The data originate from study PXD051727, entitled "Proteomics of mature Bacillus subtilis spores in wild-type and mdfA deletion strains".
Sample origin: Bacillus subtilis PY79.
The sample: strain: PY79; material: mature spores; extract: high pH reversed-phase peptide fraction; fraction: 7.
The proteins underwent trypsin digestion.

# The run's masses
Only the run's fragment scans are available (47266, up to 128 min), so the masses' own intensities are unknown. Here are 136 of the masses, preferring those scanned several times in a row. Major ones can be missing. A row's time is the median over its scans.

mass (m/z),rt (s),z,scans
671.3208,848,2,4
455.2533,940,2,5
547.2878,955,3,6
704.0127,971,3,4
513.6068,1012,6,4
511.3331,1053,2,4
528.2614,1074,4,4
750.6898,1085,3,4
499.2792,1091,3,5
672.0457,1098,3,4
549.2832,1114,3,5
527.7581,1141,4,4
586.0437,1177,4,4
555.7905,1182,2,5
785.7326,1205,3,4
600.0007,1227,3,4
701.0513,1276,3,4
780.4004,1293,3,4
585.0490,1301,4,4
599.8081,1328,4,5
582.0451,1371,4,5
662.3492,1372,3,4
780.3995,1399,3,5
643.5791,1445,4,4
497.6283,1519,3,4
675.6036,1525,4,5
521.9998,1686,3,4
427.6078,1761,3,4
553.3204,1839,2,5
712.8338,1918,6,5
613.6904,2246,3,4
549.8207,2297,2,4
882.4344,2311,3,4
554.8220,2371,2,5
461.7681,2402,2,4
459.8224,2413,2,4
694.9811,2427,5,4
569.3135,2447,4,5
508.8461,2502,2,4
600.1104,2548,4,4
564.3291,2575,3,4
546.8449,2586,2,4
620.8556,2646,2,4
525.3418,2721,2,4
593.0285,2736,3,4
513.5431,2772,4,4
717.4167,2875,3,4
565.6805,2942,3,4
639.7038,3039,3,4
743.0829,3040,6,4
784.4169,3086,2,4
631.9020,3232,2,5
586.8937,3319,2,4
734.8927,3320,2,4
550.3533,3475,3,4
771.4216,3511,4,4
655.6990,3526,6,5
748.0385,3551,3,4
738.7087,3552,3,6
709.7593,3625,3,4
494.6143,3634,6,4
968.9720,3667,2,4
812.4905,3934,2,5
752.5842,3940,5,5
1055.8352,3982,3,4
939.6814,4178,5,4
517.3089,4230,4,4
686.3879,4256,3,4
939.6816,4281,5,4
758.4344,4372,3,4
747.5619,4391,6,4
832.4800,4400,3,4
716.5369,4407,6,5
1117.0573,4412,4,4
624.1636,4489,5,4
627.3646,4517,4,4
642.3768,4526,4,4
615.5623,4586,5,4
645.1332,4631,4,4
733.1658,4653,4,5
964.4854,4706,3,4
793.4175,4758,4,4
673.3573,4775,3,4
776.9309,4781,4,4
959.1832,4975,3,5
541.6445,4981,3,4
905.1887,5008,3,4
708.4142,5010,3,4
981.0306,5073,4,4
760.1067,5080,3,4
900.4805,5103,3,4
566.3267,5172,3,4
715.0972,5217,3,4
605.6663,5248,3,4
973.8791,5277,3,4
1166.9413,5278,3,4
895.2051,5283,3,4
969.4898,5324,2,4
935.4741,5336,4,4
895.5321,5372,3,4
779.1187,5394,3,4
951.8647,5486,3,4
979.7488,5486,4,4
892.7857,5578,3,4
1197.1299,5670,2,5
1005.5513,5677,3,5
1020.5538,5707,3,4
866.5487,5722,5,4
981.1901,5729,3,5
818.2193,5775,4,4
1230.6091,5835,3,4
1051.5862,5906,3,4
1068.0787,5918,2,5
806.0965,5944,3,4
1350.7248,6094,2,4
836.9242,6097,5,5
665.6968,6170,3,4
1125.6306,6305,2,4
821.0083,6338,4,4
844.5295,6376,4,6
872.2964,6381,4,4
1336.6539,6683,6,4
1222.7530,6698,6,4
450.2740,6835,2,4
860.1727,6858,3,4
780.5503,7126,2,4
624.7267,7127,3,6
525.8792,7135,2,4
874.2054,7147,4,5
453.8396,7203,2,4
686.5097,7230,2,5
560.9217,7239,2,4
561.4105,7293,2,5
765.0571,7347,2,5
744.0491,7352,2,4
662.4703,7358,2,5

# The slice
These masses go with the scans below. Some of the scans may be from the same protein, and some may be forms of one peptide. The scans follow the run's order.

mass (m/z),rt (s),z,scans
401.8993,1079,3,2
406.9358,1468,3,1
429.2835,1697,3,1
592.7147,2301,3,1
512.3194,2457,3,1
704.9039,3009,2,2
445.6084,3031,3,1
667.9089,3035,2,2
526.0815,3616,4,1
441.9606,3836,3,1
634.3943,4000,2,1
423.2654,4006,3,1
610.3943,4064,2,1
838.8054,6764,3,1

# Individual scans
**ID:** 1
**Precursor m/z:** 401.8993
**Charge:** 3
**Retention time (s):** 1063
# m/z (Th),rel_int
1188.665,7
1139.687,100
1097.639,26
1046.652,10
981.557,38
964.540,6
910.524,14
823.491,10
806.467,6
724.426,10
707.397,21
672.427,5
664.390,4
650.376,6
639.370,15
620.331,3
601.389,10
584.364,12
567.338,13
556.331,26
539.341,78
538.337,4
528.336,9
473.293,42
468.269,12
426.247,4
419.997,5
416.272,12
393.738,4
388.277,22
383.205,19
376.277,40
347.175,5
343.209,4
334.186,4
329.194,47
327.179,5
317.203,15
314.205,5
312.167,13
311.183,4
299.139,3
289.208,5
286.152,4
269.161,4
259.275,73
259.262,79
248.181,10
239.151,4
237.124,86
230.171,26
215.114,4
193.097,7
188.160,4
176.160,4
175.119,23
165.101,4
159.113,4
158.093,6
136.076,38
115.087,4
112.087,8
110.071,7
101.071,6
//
Ions assigned: {"175.119": "y1 +R", "329.194": "y3 +PG", "165.101": "y3++", "584.364": "y5 +VR", "317.203": "b1 +[TMT6plex]-S", "416.272": "b2 +V", "473.293": "b3 +G", "620.331": "b4 +M[Oxidation]", "158.093": "y1-NH3", "215.114": "y2-NH3", "311.183": "y3-H2O", "312.167": "y3-NH3", "468.269": "y4-NH3", "567.338": "y5-NH3", "724.426": "y7-CH4SO", "823.491": "y8-CH4SO", "556.331": "b4-CH4SO", "289.208": "a1", "388.277": "a2", "112.087": "imm R-NH3", "230.171": "intact tag"}
Candidate: [TMT6plex]-SVGM[Oxidation]VRPGR (0.99)
Protein: Uncharacterized peptidase YtmA (ytmA, O34493)

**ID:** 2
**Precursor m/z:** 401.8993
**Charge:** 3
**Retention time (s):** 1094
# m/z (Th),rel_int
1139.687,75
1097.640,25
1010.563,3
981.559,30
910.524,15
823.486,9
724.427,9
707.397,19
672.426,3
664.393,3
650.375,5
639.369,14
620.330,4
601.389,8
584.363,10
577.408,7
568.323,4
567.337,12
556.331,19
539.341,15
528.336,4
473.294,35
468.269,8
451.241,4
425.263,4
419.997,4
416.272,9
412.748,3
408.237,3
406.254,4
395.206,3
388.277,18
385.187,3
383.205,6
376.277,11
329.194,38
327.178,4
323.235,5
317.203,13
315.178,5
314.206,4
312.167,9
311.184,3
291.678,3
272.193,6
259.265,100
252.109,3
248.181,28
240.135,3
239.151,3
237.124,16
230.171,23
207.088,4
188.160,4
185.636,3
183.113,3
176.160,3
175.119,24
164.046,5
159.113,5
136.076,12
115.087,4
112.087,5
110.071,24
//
Same precursor as scan 1. Recurring here: scan 1's b1, b2, b3, b4, y1, y3 and y5.
Ions assigned: {"175.119": "y1 +R", "329.194": "y3 +PG", "584.363": "y5 +VR", "317.203": "b1 +[TMT6plex]-S", "416.272": "b2 +V", "473.294": "b3 +G", "620.330": "b4 +M[Oxidation]", "311.184": "y3-H2O", "312.167": "y3-NH3", "468.269": "y4-NH3", "567.337": "y5-NH3", "724.427": "y7-CH4SO", "556.331": "b4-CH4SO", "388.277": "a2", "112.087": "imm R-NH3", "230.171": "intact tag"}
Candidate: [TMT6plex]-SVGM[Oxidation]VRPGR (0.99)
Protein: Uncharacterized peptidase YtmA (ytmA, O34493)

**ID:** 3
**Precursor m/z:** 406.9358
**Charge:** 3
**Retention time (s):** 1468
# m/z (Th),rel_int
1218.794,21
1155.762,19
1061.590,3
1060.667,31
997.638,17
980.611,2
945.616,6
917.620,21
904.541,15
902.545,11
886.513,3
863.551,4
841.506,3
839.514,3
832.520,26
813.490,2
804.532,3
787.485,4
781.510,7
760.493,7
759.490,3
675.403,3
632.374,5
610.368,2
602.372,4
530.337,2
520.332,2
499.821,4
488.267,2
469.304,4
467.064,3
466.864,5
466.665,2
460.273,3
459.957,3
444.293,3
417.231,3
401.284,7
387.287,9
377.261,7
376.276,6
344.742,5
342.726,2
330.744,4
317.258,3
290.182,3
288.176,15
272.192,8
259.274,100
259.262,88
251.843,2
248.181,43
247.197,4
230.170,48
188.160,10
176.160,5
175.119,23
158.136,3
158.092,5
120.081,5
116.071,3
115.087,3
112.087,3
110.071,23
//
Ions assigned: {"175.119": "y1 +R", "444.293": "y4 +GIV", "632.374": "y6 +ST", "945.616": "b5", "158.092": "y1-NH3", "917.620": "a5", "1218.794": "precursor", "112.087": "imm R-NH3", "230.170": "intact tag"}
Candidate: [TMT6plex]-K[TMT6plex]STGIVR (0.85); or none of these (0.15)
Protein: Transition state regulatory protein AbrB (abrB, P08874)

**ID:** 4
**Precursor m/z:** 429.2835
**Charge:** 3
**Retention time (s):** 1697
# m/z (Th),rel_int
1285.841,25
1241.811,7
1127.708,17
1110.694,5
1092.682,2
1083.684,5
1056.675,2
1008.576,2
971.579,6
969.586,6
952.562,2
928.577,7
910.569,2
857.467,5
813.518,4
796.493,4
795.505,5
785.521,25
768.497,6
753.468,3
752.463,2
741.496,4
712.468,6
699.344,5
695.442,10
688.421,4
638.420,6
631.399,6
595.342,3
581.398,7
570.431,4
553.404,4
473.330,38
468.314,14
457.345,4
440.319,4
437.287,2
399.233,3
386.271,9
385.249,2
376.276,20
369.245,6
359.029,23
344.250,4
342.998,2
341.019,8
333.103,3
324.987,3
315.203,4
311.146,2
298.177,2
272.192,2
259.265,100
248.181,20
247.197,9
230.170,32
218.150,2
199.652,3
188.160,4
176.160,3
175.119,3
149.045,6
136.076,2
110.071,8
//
Ions assigned: {"376.276": "y1 +K[TMT6plex]", "473.330": "y2 +P", "631.399": "y4 +GT", "688.421": "y5 +G", "386.271": "b1 +[TMT6plex]-R", "712.468": "b5", "813.518": "b6 +T", "910.569": "b7 +P", "468.314": "b2-NH3", "581.398": "b3-NH3", "638.420": "b4-NH3", "695.442": "b5-NH3", "795.505": "b6-H2O", "796.493": "b6-NH3", "457.345": "a2", "570.431": "a3", "785.521": "a6", "1285.841": "precursor", "230.170": "intact tag"}
Candidate: [TMT6plex]-RVIGGTPK[TMT6plex] (0.99)
Protein: Uncharacterized peptidase YtmA (ytmA, O34493)

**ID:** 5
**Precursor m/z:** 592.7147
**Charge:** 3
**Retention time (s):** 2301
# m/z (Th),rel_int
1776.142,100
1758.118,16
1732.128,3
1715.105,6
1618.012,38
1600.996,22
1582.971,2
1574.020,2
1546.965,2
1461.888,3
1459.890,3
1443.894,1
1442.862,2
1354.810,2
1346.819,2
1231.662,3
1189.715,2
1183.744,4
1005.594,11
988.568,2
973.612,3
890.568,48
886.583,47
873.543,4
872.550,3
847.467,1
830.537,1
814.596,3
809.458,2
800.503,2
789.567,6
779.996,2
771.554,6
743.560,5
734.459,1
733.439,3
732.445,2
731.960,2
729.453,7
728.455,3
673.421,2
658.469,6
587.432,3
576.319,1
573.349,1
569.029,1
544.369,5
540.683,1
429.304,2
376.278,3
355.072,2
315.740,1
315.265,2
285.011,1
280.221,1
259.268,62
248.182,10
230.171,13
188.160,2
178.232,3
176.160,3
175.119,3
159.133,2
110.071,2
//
Ions assigned: {"376.278": "y1 +K[TMT6plex]", "1005.594": "y7", "1189.715": "y9 +AI", "587.432": "b1 +[TMT6plex]-K[TMT6plex]", "658.469": "b2 +A", "771.554": "b3 +I", "988.568": "y7-NH3", "743.560": "a3", "1776.142": "precursor", "230.171": "intact tag"}
Candidate: [TMT6plex]-K[TMT6plex]AISEIRGSK[TMT6plex] (0.50); or none of these (0.50)
Protein: Ribulose-phosphate 3-epimerase (rpe, O34557), if the peptide is right

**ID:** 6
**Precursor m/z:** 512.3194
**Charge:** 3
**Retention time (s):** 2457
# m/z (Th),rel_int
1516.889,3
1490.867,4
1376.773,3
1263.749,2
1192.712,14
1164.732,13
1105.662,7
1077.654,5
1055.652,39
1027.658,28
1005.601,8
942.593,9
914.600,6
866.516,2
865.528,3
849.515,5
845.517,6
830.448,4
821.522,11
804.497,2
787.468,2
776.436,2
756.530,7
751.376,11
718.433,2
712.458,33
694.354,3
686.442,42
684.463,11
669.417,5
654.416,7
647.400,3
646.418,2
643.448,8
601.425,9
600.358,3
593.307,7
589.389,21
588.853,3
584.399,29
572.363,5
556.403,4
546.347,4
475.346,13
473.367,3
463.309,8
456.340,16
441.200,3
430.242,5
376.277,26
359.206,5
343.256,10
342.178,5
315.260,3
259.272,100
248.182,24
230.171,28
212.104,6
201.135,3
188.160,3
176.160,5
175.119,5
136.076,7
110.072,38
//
Ions assigned: {"376.277": "y1 +K[TMT6plex]", "475.346": "y2 +V", "589.389": "y3 +N", "686.442": "y4 +P", "1192.712": "y8", "343.256": "b1 +[TMT6plex]-L", "456.340": "b2 +L", "584.399": "b3 +Q", "712.458": "b4 +Q", "849.515": "b5 +H", "572.363": "y3-NH3", "669.417": "y4-NH3", "315.260": "a1", "556.403": "a3", "684.463": "a4", "821.522": "a5", "110.072": "imm H", "230.171": "intact tag"}
Candidate: [TMT6plex]-LLQQHPNVK[TMT6plex] (0.99)
Protein: Uncharacterized peptidase YtmA (ytmA, O34493)

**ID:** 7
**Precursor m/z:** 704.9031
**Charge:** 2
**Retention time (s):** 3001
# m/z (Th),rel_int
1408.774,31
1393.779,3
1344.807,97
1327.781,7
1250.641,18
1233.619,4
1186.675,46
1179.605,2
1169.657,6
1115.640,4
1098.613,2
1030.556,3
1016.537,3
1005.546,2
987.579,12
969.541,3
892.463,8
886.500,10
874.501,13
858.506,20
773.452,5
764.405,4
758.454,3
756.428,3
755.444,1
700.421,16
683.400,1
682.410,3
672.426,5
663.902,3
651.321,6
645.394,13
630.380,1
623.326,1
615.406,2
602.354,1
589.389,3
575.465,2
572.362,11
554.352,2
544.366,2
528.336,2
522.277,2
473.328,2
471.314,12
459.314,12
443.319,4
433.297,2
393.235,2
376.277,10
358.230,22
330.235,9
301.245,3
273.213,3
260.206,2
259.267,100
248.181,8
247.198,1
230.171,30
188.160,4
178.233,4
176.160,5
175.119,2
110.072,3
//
Ions assigned: {"376.277": "y1 +K[TMT6plex]", "358.230": "b1 +[TMT6plex]-Q", "471.314": "b2 +L", "572.362": "b3 +T", "700.421": "b4 +Q", "886.500": "b5 +W", "459.314": "y2-CH4SO", "645.394": "y3-CH4SO", "773.452": "y4-CH4SO", "874.501": "y5-CH4SO", "987.579": "y6-CH4SO", "554.352": "b3-H2O", "682.410": "b4-H2O", "683.400": "b4-NH3", "969.541": "b6-CH4SO", "330.235": "a1", "443.319": "a2", "544.366": "a3", "672.426": "a4", "858.506": "a5", "230.171": "intact tag"}
Candidate: [TMT6plex]-QLTQWM[Oxidation]K[TMT6plex] (0.99)
Protein: Uncharacterized peptidase YtmA (ytmA, O34493)

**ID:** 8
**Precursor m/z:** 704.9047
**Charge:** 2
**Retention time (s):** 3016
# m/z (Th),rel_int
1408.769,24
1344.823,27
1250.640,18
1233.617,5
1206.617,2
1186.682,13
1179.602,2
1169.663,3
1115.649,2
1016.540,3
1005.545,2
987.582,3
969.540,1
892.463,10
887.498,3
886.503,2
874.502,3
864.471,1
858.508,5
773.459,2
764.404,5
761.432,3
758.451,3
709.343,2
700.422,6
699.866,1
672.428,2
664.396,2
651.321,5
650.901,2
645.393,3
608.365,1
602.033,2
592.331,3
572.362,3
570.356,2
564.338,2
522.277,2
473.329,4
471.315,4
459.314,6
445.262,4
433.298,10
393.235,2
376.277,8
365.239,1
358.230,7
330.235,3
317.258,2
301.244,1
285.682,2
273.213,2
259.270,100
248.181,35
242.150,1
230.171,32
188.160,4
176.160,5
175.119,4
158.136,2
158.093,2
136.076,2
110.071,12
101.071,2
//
Same precursor as scan 7 and at about the same time. The peaks in common include scan 7's b1, b2, b3, b4, b5 and y1.
Ions assigned: {"376.277": "y1 +K[TMT6plex]", "358.230": "b1 +[TMT6plex]-Q", "471.315": "b2 +L", "572.362": "b3 +T", "700.422": "b4 +Q", "886.503": "b5 +W", "459.314": "y2-CH4SO", "645.393": "y3-CH4SO", "773.459": "y4-CH4SO", "874.502": "y5-CH4SO", "987.582": "y6-CH4SO", "969.540": "b6-CH4SO", "330.235": "a1", "672.428": "a4", "858.508": "a5", "101.071": "imm Q", "230.171": "intact tag"}
Candidate: [TMT6plex]-QLTQWM[Oxidation]K[TMT6plex] (0.90)
Protein: Uncharacterized peptidase YtmA (ytmA, O34493)

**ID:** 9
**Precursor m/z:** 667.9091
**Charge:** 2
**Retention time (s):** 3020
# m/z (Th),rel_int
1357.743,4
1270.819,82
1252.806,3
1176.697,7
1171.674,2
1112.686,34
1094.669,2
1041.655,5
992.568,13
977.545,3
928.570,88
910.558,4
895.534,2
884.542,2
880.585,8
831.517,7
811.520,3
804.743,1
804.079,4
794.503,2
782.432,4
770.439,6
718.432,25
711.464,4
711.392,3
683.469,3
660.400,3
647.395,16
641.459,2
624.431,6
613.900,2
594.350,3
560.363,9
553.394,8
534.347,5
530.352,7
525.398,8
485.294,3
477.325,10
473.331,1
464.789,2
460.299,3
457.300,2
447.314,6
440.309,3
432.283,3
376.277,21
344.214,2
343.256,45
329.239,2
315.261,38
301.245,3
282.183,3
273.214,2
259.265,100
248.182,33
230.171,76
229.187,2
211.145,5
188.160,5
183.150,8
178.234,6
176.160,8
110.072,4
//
Ions assigned: {"376.277": "y1 +K[TMT6plex]", "477.325": "y2 +T", "711.392": "y4 +SM[Oxidation]", "782.432": "y5 +A", "992.568": "y7 +PI", "343.256": "b1 +[TMT6plex]-L", "440.309": "b2 +P", "553.394": "b3 +I", "624.431": "b4 +A", "711.464": "b5 +S", "460.299": "y2-NH3", "560.363": "y3-CH4SO", "647.395": "y4-CH4SO", "718.432": "y5-CH4SO", "831.517": "y6-CH4SO", "928.570": "y7-CH4SO", "794.503": "b6-CH4SO", "315.261": "a1", "525.398": "a3", "683.469": "a5", "282.183": "internal-PIA", "230.171": "intact tag"}
Candidate: [TMT6plex]-LPIASM[Oxidation]TK[TMT6plex] (0.99)
Protein: D-alanyl-D-alanine carboxypeptidase DacA (dacA, P08750)

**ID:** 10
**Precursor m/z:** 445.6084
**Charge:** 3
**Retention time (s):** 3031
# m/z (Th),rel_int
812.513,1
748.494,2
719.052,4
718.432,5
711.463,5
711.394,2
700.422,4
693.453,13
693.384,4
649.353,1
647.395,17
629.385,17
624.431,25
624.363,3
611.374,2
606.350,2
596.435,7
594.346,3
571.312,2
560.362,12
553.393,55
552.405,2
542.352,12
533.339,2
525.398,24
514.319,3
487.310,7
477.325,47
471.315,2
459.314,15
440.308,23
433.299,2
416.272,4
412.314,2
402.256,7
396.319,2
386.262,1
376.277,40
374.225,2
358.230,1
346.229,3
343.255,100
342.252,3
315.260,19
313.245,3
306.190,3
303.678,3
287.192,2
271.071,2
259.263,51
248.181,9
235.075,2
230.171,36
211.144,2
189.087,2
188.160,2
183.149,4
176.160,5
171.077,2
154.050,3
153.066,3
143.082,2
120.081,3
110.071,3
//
Same neutral mass as scan 9, in a different charge state and at about the same time. The peaks in common include that scan's b1, b2, b3, b4, b5, y1, y2 and y4.
Ions assigned: {"376.277": "y1 +K[TMT6plex]", "477.325": "y2 +T", "624.363": "y3 +M[Oxidation]", "711.394": "y4 +S", "343.255": "b1 +[TMT6plex]-L", "440.308": "b2 +P", "553.393": "b3 +I", "624.431": "b4 +A", "711.463": "b5 +S", "459.314": "y2-H2O", "560.362": "y3-CH4SO", "606.350": "y3-H2O", "303.678": "y3-H2O++", "647.395": "y4-CH4SO", "693.384": "y4-H2O", "718.432": "y5-CH4SO", "693.453": "b5-H2O", "315.260": "a1", "412.314": "a2", "525.398": "a3", "596.435": "a4", "183.149": "internal-PI-CO", "211.144": "internal-PI", "235.075": "internal-SM[Oxidation]", "230.171": "intact tag"}
Candidate: [TMT6plex]-LPIASM[Oxidation]TK[TMT6plex] (0.99)
Protein: D-alanyl-D-alanine carboxypeptidase DacA (dacA, P08750)

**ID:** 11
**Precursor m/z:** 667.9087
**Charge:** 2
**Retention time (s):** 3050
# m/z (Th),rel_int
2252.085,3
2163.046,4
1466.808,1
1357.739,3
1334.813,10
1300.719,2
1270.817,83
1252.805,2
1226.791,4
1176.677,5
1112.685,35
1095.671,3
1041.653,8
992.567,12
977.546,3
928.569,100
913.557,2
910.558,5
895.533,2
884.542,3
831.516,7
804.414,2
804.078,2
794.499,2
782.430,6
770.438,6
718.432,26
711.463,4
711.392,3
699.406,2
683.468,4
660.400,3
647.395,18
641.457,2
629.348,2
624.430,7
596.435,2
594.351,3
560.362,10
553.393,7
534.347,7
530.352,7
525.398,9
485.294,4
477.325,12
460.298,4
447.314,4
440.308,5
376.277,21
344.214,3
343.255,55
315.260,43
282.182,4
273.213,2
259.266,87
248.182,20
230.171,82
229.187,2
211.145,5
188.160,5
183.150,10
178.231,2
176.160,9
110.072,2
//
The same neutral mass as scan 10, at another charge and at about the same time. Recurring here: scan 10's b1, b2, b3, b4, b5, y1, y2 and y4.
Ions assigned: {"376.277": "y1 +K[TMT6plex]", "477.325": "y2 +T", "711.392": "y4 +SM[Oxidation]", "782.430": "y5 +A", "992.567": "y7 +PI", "343.255": "b1 +[TMT6plex]-L", "440.308": "b2 +P", "553.393": "b3 +I", "624.430": "b4 +A", "711.463": "b5 +S", "460.298": "y2-NH3", "560.362": "y3-CH4SO", "647.395": "y4-CH4SO", "718.432": "y5-CH4SO", "831.516": "y6-CH4SO", "928.569": "y7-CH4SO", "794.499": "b6-CH4SO", "315.260": "a1", "525.398": "a3", "596.435": "a4", "683.468": "a5", "1334.813": "precursor", "282.182": "internal-PIA", "230.171": "intact tag"}
Candidate: [TMT6plex]-LPIASM[Oxidation]TK[TMT6plex] (0.99)
Protein: D-alanyl-D-alanine carboxypeptidase DacA (dacA, P08750)

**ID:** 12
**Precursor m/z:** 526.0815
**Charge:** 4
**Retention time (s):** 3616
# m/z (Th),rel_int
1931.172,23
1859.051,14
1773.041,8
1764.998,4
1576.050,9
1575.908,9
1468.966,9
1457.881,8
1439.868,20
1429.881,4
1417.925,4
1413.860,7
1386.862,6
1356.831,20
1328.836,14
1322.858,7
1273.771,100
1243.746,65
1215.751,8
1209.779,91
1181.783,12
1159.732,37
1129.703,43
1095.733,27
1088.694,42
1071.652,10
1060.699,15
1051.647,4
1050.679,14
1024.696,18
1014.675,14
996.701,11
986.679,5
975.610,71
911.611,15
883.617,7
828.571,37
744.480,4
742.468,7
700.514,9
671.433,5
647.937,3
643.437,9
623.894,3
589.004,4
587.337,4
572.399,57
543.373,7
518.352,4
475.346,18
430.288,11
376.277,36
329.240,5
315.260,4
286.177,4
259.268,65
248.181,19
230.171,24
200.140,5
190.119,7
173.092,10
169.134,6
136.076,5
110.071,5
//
Ions assigned: {"376.277": "y1 +K[TMT6plex]", "475.346": "y2 +V", "572.399": "y3 +P", "643.437": "y4 +A", "744.480": "y5 +T", "329.240": "b1 +[TMT6plex]-V", "430.288": "b2 +T", "543.373": "b3 +L", "1014.675": "b5 +NK[TMT6plex]", "1129.703": "b6 +D", "1243.746": "b7 +N", "1356.831": "b8 +L", "1457.881": "b9 +T", "1439.868": "b9-H2O", "986.679": "a5", "1215.751": "a7", "1328.836": "a8", "1429.881": "a9", "286.177": "internal-LTA", "587.337": "internal-NK[TMT6plex]D", "230.171": "intact tag"}
Candidate: [TMT6plex]-VTLNK[TMT6plex]DNLTAPVK[TMT6plex] via the M+1 peak (0.99)
Protein: D-alanyl-D-alanine carboxypeptidase DacA (dacA, P08750)

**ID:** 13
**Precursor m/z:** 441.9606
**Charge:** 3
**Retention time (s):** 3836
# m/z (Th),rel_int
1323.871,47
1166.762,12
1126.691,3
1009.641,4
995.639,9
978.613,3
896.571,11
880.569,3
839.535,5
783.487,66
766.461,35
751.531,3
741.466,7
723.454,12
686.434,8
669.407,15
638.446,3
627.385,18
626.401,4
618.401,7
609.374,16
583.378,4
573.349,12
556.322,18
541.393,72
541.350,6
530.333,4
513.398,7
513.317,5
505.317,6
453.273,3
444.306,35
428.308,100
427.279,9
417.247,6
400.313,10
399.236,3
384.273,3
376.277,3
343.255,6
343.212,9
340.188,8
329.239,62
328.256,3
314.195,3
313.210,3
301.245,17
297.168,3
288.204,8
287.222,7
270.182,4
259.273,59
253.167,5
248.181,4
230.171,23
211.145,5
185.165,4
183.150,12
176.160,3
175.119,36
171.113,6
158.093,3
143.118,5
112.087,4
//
Ions assigned: {"175.119": "y1 +R", "444.306": "y3 +LR", "573.349": "y4 +E", "686.434": "y5 +I", "783.487": "y6 +P", "896.571": "y7 +I", "995.639": "y8 +V", "329.239": "b1 +[TMT6plex]-V", "428.308": "b2 +V", "541.393": "b3 +I", "638.446": "b4 +P", "751.531": "b5 +I", "880.569": "b6 +E", "158.093": "y1-NH3", "313.210": "y2-H2O", "314.195": "y2-NH3", "427.279": "y3-NH3", "556.322": "y4-NH3", "669.407": "y5-NH3", "766.461": "y6-NH3", "978.613": "y8-NH3", "301.245": "a1", "400.313": "a2", "513.398": "a3", "1323.871": "precursor", "183.150": "internal-IP-CO", "211.145": "internal-IP", "340.188": "internal-PIE", "399.236": "internal-ELR", "453.273": "internal-IPIE", "609.374": "internal-PIELR", "112.087": "imm R-NH3", "230.171": "intact tag"}
Candidate: [TMT6plex]-VVIPIELRR (0.99)
Protein: Transition state regulatory protein AbrB (abrB, P08874)

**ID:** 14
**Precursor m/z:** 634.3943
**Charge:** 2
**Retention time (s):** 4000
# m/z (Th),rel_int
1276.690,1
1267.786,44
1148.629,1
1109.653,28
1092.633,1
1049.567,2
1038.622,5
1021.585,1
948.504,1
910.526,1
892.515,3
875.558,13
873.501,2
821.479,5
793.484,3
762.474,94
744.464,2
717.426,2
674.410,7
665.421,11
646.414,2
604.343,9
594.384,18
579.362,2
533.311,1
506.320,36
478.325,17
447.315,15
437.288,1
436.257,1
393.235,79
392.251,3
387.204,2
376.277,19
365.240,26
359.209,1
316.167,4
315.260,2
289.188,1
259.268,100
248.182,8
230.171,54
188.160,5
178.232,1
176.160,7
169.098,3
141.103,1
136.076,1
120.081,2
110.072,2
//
Ions assigned: {"376.277": "y1 +K[TMT6plex]", "447.315": "y2 +A", "594.384": "y3 +F", "665.421": "y4 +A", "762.474": "y5 +P", "875.558": "y6 +I", "393.235": "b1 +[TMT6plex]-Y", "506.320": "b2 +I", "674.410": "b4 +PA", "821.479": "b5 +F", "892.515": "b6 +A", "365.240": "a1", "478.325": "a2", "646.414": "a4", "793.484": "a5", "1267.786": "precursor", "141.103": "internal-PA-CO", "169.098": "internal-PA", "316.167": "internal-PAF", "387.204": "internal-PAFA", "120.081": "imm F", "136.076": "imm Y", "230.171": "intact tag"}
Candidate: [TMT6plex]-YIPAFAK[TMT6plex] (0.99)
Protein: Ribulose-phosphate 3-epimerase (rpe, O34557)

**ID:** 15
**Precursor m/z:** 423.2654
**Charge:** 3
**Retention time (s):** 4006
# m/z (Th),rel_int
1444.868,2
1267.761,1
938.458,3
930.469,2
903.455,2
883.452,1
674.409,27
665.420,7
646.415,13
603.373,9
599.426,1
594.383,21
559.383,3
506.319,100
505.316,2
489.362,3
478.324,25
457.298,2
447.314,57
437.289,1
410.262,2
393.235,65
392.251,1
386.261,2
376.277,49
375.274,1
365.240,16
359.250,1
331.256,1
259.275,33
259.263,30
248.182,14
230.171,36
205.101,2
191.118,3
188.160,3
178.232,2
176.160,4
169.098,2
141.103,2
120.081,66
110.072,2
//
Same neutral mass as scan 14, in a different charge state and at about the same time. The peaks in common include scan 14's b1, b2, b4, y1, y2, y3 and y4.
Ions assigned: {"376.277": "y1 +K[TMT6plex]", "447.314": "y2 +A", "594.383": "y3 +F", "665.420": "y4 +A", "393.235": "b1 +[TMT6plex]-Y", "506.319": "b2 +I", "603.373": "b3 +P", "674.409": "b4 +A", "359.250": "y1-NH3", "365.240": "a1", "478.324": "a2", "646.415": "a4", "141.103": "internal-PA-CO", "169.098": "internal-PA", "120.081": "imm F", "230.171": "intact tag"}
Candidate: [TMT6plex]-YIPAFAK[TMT6plex] (0.99)
Protein: Ribulose-phosphate 3-epimerase (rpe, O34557)

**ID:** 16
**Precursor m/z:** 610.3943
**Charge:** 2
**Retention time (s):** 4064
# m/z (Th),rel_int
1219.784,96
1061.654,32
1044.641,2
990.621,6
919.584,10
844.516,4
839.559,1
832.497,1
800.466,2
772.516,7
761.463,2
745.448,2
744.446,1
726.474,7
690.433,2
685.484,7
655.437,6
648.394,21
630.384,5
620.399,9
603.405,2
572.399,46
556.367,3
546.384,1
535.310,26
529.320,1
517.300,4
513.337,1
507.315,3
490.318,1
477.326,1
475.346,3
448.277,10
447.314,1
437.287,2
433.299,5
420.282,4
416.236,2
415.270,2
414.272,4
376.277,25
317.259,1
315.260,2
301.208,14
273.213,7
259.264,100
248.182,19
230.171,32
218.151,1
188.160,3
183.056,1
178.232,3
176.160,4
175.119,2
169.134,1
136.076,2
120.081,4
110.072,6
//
Ions assigned: {"376.277": "y1 +K[TMT6plex]", "475.346": "y2 +V", "572.399": "y3 +P", "685.484": "y4 +L", "772.516": "y5 +S", "919.584": "y6 +F", "301.208": "b1 +[TMT6plex]-A", "448.277": "b2 +F", "535.310": "b3 +S", "648.394": "b4 +L", "745.448": "b5 +P", "844.516": "b6 +V", "517.300": "b3-H2O", "630.384": "b4-H2O", "273.213": "a1", "420.282": "a2", "507.315": "a3", "620.399": "a4", "1219.784": "precursor", "120.081": "imm F", "230.171": "intact tag"}
Candidate: [TMT6plex]-AFSLPVK[TMT6plex] (0.99)
Protein: D-alanyl-D-alanine carboxypeptidase DacA (dacA, P08750)

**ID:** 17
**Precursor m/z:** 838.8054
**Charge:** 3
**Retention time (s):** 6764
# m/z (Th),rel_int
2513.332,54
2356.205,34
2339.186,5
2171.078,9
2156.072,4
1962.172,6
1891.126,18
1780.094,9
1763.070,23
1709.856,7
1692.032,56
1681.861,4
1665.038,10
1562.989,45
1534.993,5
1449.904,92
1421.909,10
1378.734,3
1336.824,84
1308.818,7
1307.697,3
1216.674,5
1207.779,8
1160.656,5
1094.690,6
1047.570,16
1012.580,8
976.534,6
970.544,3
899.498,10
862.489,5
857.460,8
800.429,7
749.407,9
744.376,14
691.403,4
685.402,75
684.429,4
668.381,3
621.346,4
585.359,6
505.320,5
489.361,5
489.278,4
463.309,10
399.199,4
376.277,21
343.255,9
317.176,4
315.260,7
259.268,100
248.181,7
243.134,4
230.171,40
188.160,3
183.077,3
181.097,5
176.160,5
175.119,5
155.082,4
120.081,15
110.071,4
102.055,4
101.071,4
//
Ions assigned: {"376.277": "y1 +K[TMT6plex]", "489.361": "y2 +L", "744.376": "b5", "857.460": "b6 +I", "970.544": "b7 +I", "101.071": "imm Q", "102.055": "imm E", "230.171": "intact tag"}
Candidate: [TMT6plex]-EGAEQIISEIQNQLQNLK[TMT6plex] via the M+1 peak (0.45); or none of these (0.55)
Protein: Transition state regulatory protein AbrB (abrB, P08874), if the peptide is right

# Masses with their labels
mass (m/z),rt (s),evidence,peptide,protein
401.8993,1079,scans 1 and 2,[TMT6plex]-SVGM[Oxidation]VRPGR,ytmA
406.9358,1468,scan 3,[TMT6plex]-K[TMT6plex]STGIVR,abrB
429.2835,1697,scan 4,[TMT6plex]-RVIGGTPK[TMT6plex],ytmA
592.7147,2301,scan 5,[TMT6plex]-K[TMT6plex]AISEIRGSK[TMT6plex] (only a guess),"rpe, if the peptide is right"
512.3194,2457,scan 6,[TMT6plex]-LLQQHPNVK[TMT6plex],ytmA
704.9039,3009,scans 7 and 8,[TMT6plex]-QLTQWM[Oxidation]K[TMT6plex],ytmA
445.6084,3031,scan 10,[TMT6plex]-LPIASM[Oxidation]TK[TMT6plex],dacA
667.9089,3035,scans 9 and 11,[TMT6plex]-LPIASM[Oxidation]TK[TMT6plex],dacA
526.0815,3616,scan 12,[TMT6plex]-VTLNK[TMT6plex]DNLTAPVK[TMT6plex] via the M+1 peak,dacA
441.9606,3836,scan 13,[TMT6plex]-VVIPIELRR,abrB
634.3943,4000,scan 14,[TMT6plex]-YIPAFAK[TMT6plex],rpe
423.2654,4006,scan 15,[TMT6plex]-YIPAFAK[TMT6plex],rpe
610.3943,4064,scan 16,[TMT6plex]-AFSLPVK[TMT6plex],dacA
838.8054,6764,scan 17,[TMT6plex]-EGAEQIISEIQNQLQNLK[TMT6plex] via the M+1 peak (only a guess),"abrB, if the peptide is right"

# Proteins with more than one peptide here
- Scans 1, 2, 4, 6, 7 and 8: 4 peptides of Uncharacterized peptidase YtmA (ytmA, O34493). These scans cover residues 54-62, 104-112, 167-174 and 249-255 of its 257 residues.
- Scans 3 and 13: 2 peptides of Transition state regulatory protein AbrB (abrB, P08874). These scans cover residues 4-10 and 18-26 of its 96 residues. Scan 17 may belong here too.
- Scans 9, 10, 11, 12 and 16: 3 peptides of D-alanyl-D-alanine carboxypeptidase DacA (dacA, P08750). These scans cover residues 63-70, 345-351 and 362-374 of its 443 residues.